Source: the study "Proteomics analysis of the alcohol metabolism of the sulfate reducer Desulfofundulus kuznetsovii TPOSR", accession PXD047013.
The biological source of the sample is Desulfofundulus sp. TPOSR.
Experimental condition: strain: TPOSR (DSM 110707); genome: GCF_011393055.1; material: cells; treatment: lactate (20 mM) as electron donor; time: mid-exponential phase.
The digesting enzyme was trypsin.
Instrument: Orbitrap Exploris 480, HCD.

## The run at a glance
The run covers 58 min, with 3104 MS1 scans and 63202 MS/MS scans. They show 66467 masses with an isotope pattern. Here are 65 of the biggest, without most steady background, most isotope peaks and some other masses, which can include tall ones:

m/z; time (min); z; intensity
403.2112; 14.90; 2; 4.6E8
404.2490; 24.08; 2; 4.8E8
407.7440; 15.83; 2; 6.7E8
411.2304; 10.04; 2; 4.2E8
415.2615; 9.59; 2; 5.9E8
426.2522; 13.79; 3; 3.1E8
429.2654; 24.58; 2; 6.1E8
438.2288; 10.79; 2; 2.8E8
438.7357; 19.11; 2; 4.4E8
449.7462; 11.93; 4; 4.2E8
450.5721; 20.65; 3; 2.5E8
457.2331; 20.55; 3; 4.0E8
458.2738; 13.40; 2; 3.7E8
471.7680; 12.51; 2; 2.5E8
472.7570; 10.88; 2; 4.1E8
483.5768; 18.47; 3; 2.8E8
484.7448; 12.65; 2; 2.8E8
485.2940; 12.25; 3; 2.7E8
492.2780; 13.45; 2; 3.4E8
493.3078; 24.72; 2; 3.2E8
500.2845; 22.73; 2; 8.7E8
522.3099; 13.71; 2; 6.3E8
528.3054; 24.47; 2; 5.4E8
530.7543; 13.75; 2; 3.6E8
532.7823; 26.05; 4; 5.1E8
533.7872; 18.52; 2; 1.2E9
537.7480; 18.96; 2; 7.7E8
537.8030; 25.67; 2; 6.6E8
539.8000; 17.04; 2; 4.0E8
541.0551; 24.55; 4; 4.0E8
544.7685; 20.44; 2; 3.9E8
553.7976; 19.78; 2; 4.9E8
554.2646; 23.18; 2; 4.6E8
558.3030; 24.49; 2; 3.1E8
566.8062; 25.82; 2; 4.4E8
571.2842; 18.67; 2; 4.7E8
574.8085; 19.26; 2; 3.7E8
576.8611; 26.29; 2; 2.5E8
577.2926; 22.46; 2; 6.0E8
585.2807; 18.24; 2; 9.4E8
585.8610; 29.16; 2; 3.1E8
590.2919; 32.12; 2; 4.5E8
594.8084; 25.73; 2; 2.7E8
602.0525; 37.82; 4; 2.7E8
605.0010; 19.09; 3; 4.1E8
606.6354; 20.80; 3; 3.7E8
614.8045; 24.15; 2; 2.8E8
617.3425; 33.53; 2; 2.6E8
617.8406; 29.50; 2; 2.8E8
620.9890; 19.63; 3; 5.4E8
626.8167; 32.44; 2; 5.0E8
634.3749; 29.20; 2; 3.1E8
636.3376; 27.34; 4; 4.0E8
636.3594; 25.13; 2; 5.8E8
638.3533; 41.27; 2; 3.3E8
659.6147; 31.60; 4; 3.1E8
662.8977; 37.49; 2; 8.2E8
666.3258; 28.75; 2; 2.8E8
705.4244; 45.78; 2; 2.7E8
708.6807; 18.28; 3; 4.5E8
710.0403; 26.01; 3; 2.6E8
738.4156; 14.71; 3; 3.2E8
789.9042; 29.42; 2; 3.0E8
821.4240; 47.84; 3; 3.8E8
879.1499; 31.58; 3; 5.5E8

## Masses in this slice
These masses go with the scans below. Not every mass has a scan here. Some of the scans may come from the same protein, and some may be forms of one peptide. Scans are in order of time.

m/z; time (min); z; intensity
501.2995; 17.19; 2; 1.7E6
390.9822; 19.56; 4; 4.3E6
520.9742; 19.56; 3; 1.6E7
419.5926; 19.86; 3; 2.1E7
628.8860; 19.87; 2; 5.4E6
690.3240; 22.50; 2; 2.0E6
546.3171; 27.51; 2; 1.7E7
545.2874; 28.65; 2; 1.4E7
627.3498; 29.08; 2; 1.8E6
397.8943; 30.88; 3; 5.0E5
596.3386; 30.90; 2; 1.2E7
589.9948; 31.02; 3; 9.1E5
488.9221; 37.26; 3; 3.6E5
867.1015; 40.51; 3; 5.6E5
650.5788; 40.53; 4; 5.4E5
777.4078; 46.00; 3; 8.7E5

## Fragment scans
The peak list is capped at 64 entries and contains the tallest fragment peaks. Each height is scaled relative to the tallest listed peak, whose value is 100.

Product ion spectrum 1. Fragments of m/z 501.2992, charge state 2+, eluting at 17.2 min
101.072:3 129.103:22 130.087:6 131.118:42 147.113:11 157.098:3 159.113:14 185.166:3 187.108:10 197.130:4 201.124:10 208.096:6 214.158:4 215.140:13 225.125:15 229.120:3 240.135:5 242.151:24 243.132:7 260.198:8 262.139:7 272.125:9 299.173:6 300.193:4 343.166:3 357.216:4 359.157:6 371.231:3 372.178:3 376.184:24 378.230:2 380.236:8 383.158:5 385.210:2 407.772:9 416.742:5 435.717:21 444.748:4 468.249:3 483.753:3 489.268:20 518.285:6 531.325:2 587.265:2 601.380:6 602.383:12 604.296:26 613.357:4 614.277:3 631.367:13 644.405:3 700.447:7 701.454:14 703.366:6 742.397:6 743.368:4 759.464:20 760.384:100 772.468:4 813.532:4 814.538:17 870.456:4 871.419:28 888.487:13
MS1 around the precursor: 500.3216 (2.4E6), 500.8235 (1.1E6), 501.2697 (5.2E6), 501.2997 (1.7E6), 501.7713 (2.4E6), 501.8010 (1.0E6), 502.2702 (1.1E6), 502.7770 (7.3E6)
Interpreted peaks: 129.103 = y1-H2O, 130.087 = y1-NH3, 147.113 = y1, 215.140 = a2, 225.125 = b2-H2O, 243.132 = b2, 260.198 = y2, 371.231 = b3, 372.178 = int(LEE), 380.236 = y6++, 444.748 = y7++, 518.285 = y4, 613.357 = b5, 631.367 = y5, 742.397 = b6, 759.464 = y6
Rank 1: LEKLEELK - confident
Likely also present: SVIVNALRK (2+), giving 187.108 = b2, 300.193 = b3, 601.380 = y5, 700.447 = y6, 813.532 = y7

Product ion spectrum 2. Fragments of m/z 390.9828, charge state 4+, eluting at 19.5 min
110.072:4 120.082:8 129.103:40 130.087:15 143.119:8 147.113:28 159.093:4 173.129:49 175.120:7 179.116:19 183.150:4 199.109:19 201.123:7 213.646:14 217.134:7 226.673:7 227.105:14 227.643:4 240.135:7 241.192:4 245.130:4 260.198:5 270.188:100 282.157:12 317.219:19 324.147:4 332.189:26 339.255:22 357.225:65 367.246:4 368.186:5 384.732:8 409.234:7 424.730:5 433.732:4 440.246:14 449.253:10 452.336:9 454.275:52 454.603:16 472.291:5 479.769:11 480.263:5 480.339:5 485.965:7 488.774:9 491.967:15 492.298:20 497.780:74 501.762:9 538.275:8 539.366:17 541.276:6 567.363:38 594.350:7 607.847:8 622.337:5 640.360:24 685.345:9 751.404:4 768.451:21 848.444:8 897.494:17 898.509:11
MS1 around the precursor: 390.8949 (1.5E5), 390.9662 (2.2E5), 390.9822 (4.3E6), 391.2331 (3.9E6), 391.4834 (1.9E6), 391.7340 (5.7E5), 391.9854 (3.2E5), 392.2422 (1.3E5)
Interpreted peaks: 110.072 = immonium H, 129.103 = y1-H2O, 130.087 = y1-NH3, 147.113 = y1, 159.093 = immonium W, 173.129 = a2, 179.116 = b3++, 199.109 = int(PE-CO), 201.123 = b2, 227.105 = int(PE), 227.643 = b4++, 260.198 = y2, 317.219 = y3, 324.147 = int(WH), 332.189 = y8+++, 357.225 = b3, 367.246 = int(LRP), 384.732 = y6++, 440.246 = y7-H2O++, 449.253 = y7++, 454.275 = b4, 488.774 = y8-H2O++, 491.967 = y12+++, 492.298 = y12+++ 13C, 497.780 = y8++, 539.366 = a5, 541.276 = int(PEKW), 567.363 = b5, 640.360 = y5, 768.451 = y6, 897.494 = y7
Rank 1: SLRPLPEKWHGLK - confident

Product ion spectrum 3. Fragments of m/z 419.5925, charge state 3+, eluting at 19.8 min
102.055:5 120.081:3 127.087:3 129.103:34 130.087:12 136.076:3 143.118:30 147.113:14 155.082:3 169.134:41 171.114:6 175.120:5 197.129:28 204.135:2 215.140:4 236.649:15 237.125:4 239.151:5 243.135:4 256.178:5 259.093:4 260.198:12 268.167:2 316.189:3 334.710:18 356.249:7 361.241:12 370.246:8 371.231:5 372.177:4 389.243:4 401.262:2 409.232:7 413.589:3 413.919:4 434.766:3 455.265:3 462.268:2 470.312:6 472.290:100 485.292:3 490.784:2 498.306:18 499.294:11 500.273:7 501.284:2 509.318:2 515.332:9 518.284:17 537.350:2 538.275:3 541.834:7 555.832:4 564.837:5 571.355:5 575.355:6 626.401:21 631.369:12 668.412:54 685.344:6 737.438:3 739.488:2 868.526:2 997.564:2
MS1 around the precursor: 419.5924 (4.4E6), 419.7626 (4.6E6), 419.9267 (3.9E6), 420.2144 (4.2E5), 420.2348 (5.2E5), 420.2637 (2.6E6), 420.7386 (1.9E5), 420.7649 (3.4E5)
Relative to scan 1, this peptide measures about 255.17 Da heavier. The peaks in common include scan 1's y1, y2, y4 and y5. Shifted by that mass: scan 1's b2 to 498.306 (b4 here), b3 to 626.401 (b5 here), b5 to 868.526 (b7 here), b6 to 997.564 (b8 here).
Interpreted peaks: 102.055 = immonium E, 129.103 = y1-H2O, 130.087 = y1-NH3, 147.113 = y1, 239.151 = b2-NH3, 256.178 = b2, 260.198 = y2, 316.189 = y5++, 361.241 = b6-H2O++, 370.246 = b6++, 371.231 = y3-H2O, 372.177 = int(LEE), 389.243 = y3, 413.589 = parent-H2O+++, 413.919 = parent-NH3+++, 434.766 = b7++, 470.312 = a4, 498.306 = b4, 499.294 = b8++, 500.273 = y4-H2O, 518.284 = y4, 555.832 = b9++, 626.401 = b5, 631.369 = y5, 739.488 = b6, 868.526 = b7, 997.564 = b8
Rank 1: VRLEKLEELK - confident
Likely also present: GIPVPVTR (2+), giving 171.114 = b2, 175.120 = y1, 268.167 = b3, 472.290 = y4, 571.355 = y5, 668.412 = y6

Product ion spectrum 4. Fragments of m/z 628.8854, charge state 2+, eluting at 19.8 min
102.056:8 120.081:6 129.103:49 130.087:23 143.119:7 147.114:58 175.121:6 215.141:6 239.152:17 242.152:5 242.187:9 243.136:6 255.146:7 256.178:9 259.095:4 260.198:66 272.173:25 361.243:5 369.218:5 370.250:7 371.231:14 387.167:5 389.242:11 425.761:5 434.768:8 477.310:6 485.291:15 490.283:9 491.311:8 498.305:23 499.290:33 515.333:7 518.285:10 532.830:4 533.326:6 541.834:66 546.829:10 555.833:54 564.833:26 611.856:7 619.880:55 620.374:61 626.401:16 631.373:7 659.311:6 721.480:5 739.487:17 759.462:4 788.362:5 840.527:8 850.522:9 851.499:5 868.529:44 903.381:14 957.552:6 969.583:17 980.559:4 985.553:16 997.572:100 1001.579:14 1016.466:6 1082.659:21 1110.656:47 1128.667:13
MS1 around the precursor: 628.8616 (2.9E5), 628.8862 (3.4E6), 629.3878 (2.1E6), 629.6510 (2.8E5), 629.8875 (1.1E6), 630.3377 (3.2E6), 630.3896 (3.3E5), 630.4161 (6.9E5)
Same neutral mass as scan 3, at another charge and at about the same time. The peaks in common include that scan's b8, b8++, b9++, y1, y2, y3, y4 and y5.
Interpreted peaks: 102.056 = immonium E, 129.103 = y1-H2O, 130.087 = y1-NH3, 147.114 = y1, 215.141 = int(LE-CO), 239.152 = b2-NH3, 242.187 = y2-H2O, 243.136 = int(LE), 256.178 = b2, 259.095 = int(EE), 260.198 = y2, 361.243 = b6-H2O++, 370.250 = b6++, 371.231 = y3-H2O, 389.242 = y3, 425.761 = b7-H2O++, 434.768 = b7++, 490.283 = b8-H2O++, 498.305 = b4, 499.290 = b8++, 518.285 = y4, 546.829 = b9-H2O++, 555.833 = b9++, 619.880 = parent-H2O++, 620.374 = parent-NH3++, 626.401 = b5, 631.373 = y5, 721.480 = b6-H2O, 739.487 = b6, 759.462 = y6, 850.522 = b7-H2O, 851.499 = b7-NH3, 868.529 = b7, 969.583 = a8, 997.572 = b8, 1082.659 = a9, 1110.656 = b9
Rank 1: VRLEKLEELK - confident

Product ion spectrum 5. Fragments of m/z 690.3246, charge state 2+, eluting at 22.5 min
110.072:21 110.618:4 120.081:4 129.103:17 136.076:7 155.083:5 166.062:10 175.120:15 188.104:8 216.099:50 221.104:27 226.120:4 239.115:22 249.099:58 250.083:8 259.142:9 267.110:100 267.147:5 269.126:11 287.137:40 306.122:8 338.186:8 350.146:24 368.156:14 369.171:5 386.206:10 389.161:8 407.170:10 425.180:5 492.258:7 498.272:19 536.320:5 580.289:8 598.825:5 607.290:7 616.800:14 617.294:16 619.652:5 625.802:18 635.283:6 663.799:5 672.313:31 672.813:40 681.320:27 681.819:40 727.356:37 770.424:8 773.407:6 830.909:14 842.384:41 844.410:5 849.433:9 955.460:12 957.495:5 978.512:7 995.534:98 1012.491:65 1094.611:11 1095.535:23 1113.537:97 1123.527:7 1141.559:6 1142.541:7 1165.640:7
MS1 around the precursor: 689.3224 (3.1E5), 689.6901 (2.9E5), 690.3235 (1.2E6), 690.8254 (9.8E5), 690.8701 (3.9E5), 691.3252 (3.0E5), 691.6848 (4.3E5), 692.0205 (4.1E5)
Interpreted peaks: 110.072 = immonium H, 120.081 = immonium F, 136.076 = immonium Y, 175.120 = y1, 239.115 = a2, 249.099 = b2-H2O, 267.110 = b2, 338.186 = y2, 350.146 = b3-H2O, 368.156 = b3, 407.170 = b4-H2O, 425.180 = b4, 580.289 = y4, 616.800 = y10-H2O++, 617.294 = y10-NH3++, 625.802 = y10++, 635.283 = b6-H2O, 681.320 = parent-H2O++, 681.819 = parent-H2O++ 13C, 727.356 = y5, 842.384 = y6, 955.460 = y7, 1012.491 = y8, 1095.535 = y9-H2O, 1113.537 = y9
Rank 1: EHTGLDFNQYR - confident

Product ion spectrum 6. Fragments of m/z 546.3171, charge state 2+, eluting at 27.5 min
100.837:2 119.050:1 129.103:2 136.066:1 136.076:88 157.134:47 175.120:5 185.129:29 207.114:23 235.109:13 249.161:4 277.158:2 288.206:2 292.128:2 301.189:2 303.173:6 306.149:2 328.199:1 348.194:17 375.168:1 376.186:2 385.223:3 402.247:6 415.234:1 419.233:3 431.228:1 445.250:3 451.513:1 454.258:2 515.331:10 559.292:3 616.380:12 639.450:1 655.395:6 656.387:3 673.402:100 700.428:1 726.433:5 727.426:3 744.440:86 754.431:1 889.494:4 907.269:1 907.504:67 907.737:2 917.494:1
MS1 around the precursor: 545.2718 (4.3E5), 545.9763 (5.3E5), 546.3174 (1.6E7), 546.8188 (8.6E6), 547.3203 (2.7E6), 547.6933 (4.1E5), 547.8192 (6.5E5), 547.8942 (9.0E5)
Interpreted peaks: 136.076 = immonium Y, 157.134 = a2, 175.120 = y1, 185.129 = b2, 207.114 = int(YA-CO), 235.109 = int(YA), 249.161 = int(LY-CO), 277.158 = int(LY), 288.206 = y2, 292.128 = int(YAG), 328.199 = y6-H2O++, 348.194 = b3, 385.223 = y3-NH3, 402.247 = y3, 419.233 = b4, 445.250 = y8-H2O++, 454.258 = y8++, 515.331 = y4, 559.292 = b6-H2O, 616.380 = y5, 655.395 = y6-H2O, 673.402 = y6, 726.433 = y7-H2O, 744.440 = y7, 889.494 = y8-H2O, 907.504 = y8
Rank 1: ALYAGTINLR - confident

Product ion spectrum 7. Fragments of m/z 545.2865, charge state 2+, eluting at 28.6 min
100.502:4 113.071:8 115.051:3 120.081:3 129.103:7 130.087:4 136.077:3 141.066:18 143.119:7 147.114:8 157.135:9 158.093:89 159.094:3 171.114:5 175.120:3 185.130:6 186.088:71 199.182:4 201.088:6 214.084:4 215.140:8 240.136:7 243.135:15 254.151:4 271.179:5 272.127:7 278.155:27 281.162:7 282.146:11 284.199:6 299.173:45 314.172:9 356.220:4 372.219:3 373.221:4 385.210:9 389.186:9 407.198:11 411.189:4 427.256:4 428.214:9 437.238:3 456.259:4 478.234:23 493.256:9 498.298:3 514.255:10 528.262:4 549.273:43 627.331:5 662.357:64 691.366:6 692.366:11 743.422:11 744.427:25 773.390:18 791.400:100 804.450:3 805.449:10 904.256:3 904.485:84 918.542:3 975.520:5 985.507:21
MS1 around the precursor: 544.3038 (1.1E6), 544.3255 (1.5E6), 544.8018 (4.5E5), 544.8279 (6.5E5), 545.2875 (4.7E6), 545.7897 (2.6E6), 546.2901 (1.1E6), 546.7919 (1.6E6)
Interpreted peaks: 129.103 = y1-H2O, 130.087 = y1-NH3, 147.114 = y1, 157.135 = int(AL-CO), 158.093 = a2, 159.094 = a2 13C, 185.130 = int(AL), 186.088 = b2, 201.088 = int(AE), 215.140 = int(LE-CO), 243.135 = int(LE), 271.179 = a3, 272.127 = int(AAE), 278.155 = y2, 281.162 = b3-H2O, 282.146 = b3-NH3, 299.173 = b3, 314.172 = int(ALE), 356.220 = int(LEL), 385.210 = int(ELAA), 389.186 = y3-H2O, 407.198 = y3, 411.189 = b4-NH3, 427.256 = int(ALEL), 428.214 = b4, 478.234 = y4, 549.273 = y5, 662.357 = y6, 773.390 = y7-H2O, 791.400 = y7, 904.485 = y8, 975.520 = y9
Rank 1: NALELAAEMK - confident

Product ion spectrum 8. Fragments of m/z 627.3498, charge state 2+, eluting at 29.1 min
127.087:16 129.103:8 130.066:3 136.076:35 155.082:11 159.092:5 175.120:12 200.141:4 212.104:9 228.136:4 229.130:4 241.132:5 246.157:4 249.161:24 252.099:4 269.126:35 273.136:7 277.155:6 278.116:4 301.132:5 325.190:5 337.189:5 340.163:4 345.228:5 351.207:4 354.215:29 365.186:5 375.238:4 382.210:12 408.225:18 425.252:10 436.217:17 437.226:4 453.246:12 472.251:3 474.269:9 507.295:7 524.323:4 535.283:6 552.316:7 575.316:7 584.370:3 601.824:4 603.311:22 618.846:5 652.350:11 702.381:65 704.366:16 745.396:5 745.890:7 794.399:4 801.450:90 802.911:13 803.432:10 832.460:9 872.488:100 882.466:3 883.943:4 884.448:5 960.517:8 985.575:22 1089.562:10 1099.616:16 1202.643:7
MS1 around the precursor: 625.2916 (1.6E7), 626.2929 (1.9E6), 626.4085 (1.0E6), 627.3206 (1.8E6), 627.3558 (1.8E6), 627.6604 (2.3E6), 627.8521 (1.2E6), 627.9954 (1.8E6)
Interpreted peaks: 127.087 = a2, 155.082 = b2, 175.120 = y1, 200.141 = int(NL-CO), 212.104 = int(PN), 228.136 = int(NL), 229.130 = y2-NH3, 241.132 = a3, 246.157 = y2, 252.099 = b3-NH3, 269.126 = b3, 325.190 = int(PNL), 345.228 = y3, 354.215 = a4, 365.186 = b4-NH3, 382.210 = b4, 425.252 = a5, 436.217 = b5-NH3, 453.246 = b5, 474.269 = y4, 524.323 = a6, 552.316 = b6, 603.311 = y5, 702.381 = y6, 801.450 = y7, 872.488 = y8, 985.575 = y9, 1099.616 = y10
Rank 1: GPNLAVVEEVAR - confident

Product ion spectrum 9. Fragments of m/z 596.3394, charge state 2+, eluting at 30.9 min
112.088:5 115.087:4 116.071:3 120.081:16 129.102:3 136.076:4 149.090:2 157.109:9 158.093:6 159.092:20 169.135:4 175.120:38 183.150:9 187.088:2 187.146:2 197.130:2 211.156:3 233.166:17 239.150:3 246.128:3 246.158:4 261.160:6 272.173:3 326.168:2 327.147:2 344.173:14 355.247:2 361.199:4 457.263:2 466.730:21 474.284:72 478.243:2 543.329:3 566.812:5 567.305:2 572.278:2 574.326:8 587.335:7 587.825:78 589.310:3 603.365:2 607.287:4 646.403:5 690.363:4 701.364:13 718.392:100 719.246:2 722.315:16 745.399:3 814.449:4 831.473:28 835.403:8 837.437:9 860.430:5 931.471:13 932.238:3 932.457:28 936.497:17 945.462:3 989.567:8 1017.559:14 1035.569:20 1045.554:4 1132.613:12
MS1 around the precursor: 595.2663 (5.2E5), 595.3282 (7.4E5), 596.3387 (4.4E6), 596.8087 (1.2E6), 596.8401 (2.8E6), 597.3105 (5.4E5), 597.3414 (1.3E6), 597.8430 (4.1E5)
Interpreted peaks: 112.088 = immonium R-NH3, 120.081 = immonium F, 157.109 = y1-H2O, 158.093 = y1-NH3, 159.092 = immonium W, 175.120 = y1, 239.150 = b2-NH3, 344.173 = y2-NH3, 355.247 = b3, 361.199 = y2, 457.263 = y3-NH3, 474.284 = y3, 572.278 = y4-NH3, 587.335 = parent-H2O++, 587.825 = parent-NH3++, 589.310 = y4, 603.365 = b5, 690.363 = y5, 701.364 = b6-NH3, 718.392 = b6, 814.449 = b7-NH3, 831.473 = b7, 837.437 = y6, 936.497 = y7, 989.567 = a8, 1017.559 = b8, 1035.569 = y8
Rank 1: RVVFTDIWR - confident

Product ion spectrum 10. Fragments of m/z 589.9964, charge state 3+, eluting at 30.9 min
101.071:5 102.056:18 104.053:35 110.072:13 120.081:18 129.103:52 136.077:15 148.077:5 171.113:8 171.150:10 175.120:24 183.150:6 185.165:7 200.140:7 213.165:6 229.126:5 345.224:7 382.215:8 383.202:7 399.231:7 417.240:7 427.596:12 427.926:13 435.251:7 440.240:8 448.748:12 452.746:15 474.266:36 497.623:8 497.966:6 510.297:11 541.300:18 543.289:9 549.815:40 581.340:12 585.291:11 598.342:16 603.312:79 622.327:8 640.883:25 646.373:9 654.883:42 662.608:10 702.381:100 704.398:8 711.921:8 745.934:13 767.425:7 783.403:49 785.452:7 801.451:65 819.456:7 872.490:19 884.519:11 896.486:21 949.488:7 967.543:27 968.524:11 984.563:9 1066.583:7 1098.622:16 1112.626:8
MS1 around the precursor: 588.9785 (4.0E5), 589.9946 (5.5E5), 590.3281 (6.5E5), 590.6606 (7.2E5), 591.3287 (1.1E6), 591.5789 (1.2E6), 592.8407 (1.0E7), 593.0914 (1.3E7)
Compared with scan 8, the neutral mass is about 514.28 Da heavier. Shared peaks include scan 8's y1, y3, y4, y5, y6, y7 and y8. Moved by the same mass: that scan's b3 to 783.403 (b8 here), b4 to 896.486 (b9 here), b6 to 1066.583 (b11 here).
Interpreted peaks: 102.056 = immonium E, 171.113 = int(AV), 175.120 = y1, 345.224 = y3, 383.202 = b8-H2O++, 440.240 = b9-NH3++, 448.748 = b9++, 474.266 = y4, 541.300 = y10-H2O++, 603.312 = y5, 702.381 = y6, 783.403 = b8, 801.451 = y7, 872.490 = y8, 896.486 = b9, 1066.583 = b11
Rank 1: DGTLKGPNLAVVEEVAR - confident

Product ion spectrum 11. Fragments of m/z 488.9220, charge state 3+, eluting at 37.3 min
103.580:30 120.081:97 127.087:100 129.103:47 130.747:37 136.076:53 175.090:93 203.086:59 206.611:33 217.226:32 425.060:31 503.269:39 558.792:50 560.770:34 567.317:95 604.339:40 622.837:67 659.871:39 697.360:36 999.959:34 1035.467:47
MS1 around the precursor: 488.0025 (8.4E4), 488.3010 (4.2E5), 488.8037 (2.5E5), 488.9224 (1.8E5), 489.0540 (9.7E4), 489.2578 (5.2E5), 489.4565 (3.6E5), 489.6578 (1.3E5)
Interpreted peaks: 129.103 = y1-H2O, 175.090 = a2, 203.086 = b2, 558.792 = y11-NH3++, 567.317 = y11++, 622.837 = y12-H2O++, 697.360 = y13++, 1035.467 = b10
Rank 1: AMEPLGVEAVIIGK plus a calcium ion in place of two protons (+37.947 Da), site not determined - possible

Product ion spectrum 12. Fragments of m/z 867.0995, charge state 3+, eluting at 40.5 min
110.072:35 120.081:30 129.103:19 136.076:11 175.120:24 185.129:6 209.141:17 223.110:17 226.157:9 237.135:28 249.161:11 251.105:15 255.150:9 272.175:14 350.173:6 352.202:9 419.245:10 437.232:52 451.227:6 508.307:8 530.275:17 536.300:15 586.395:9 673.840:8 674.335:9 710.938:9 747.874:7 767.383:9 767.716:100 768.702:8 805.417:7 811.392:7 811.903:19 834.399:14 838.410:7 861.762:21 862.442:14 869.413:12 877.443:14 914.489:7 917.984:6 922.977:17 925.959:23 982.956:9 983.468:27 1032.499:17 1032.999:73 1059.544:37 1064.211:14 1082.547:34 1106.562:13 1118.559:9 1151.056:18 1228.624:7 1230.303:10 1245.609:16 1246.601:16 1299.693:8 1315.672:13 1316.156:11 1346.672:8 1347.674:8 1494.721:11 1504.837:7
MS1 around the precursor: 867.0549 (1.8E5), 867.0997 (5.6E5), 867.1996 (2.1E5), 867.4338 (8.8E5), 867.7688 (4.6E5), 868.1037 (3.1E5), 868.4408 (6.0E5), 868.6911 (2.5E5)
Interpreted peaks: 110.072 = immonium H, 120.081 = immonium F, 175.120 = y1, 272.175 = a2, 419.245 = y3, 437.232 = b3, 508.307 = a4, 530.275 = y8++, 536.300 = b4, 673.840 = y11++, 674.335 = y11++ 13C, 767.383 = y20+++, 811.392 = y14++, 834.399 = y6, 982.956 = y17++, 1032.499 = y18++, 1059.544 = y8, 1106.562 = b10, 1245.609 = y10, 1346.672 = y11, 1347.674 = y11 13C
Rank 1: WLHVVDLDGAFTGEPKNWDMIR - confident

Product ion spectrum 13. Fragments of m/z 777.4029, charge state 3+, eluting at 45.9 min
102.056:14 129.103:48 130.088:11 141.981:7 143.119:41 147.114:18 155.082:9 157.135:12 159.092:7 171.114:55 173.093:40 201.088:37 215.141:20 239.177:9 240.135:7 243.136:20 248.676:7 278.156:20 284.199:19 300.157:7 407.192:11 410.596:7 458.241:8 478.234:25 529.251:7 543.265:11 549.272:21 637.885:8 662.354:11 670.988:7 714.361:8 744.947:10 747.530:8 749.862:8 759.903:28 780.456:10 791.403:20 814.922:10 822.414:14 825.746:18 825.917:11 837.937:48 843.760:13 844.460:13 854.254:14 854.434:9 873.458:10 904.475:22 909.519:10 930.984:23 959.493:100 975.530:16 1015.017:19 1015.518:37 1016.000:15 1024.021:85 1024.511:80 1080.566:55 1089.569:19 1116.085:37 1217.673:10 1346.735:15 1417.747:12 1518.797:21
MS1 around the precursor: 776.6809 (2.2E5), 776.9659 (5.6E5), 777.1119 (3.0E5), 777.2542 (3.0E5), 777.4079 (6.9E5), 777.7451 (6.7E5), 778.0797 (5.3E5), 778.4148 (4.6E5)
Relative to scan 7, the neutral mass is about 1240.63 Da heavier. The peaks in common include scan 7's y2, y3, y4, y5, y6, y7, y8 and y9.
Interpreted peaks: 102.056 = immonium E, 129.103 = y1-H2O, 130.088 = y1-NH3, 143.119 = a2, 147.114 = y1, 155.082 = int(TA-H2O), 159.092 = immonium W, 171.114 = b2, 173.093 = int(TA), 201.088 = int(AE), 215.141 = int(IE-CO), 243.136 = int(IE), 278.156 = y2, 284.199 = b3, 300.157 = int(IEG), 407.192 = y3, 478.234 = y4, 549.272 = y5, 662.354 = y6, 759.903 = y14++, 791.403 = y7, 837.937 = y16++, 904.475 = y8, 930.984 = y17++, 959.493 = y18++, 975.530 = y9, 1015.017 = y19-H2O++, 1015.518 = y19-NH3++, 1024.021 = y19++, 1080.566 = y20++, 1089.569 = y10, 1116.085 = y21++, 1217.673 = y11, 1417.747 = y13, 1518.797 = y14
Rank 1: VAIEGWGVTAEKNALELAAEMK - probable

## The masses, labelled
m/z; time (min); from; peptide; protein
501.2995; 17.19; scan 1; LEKLEELK; lysS
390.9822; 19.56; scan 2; SLRPLPEKWHGLK; a variant or close relative of lysS
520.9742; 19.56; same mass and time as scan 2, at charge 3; SLRPLPEKWHGLK; a variant or close relative of lysS
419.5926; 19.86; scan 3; VRLEKLEELK; lysS
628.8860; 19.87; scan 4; VRLEKLEELK; lysS
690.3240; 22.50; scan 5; EHTGLDFNQYR; lysS
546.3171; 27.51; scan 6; ALYAGTINLR; hisA
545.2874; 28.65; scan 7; NALELAAEMK; hisA
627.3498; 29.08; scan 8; GPNLAVVEEVAR; hisA
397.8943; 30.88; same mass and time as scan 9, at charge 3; RVVFTDIWR; hisA
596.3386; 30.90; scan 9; RVVFTDIWR; hisA
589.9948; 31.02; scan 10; DGTLKGPNLAVVEEVAR; hisA
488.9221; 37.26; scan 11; AMEPLGVEAVIIGK with a calcium ion in place of two protons (+37.947 Da); the site is not settled (only a guess); hisA, if the peptide is right
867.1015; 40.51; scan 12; WLHVVDLDGAFTGEPKNWDMIR; hisA
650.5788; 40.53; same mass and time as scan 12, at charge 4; WLHVVDLDGAFTGEPKNWDMIR; hisA
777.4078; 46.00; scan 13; VAIEGWGVTAEKNALELAAEMK; hisA

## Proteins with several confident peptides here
- Scans 1, 2, 3, 4 and 5: 4 peptides of Lysine--tRNA ligase (lysS, A0A1M6JXT7, Desulfofundulus thermosubterraneus) or of its close relatives.
- Scans 6, 7, 8, 9, 10, 12 and 13: 7 peptides of 1-(5-phosphoribosyl)-5-[(5-phosphoribosylamino)methylideneamino] imidazole-4-carboxamide isomerase (hisA, A0A1M6IUJ5, Desulfofundulus thermosubterraneus). These scans cover residues 46-67, 135-156, 162-187 and 224-233 of its 248 residues. Scan 11 may belong here too.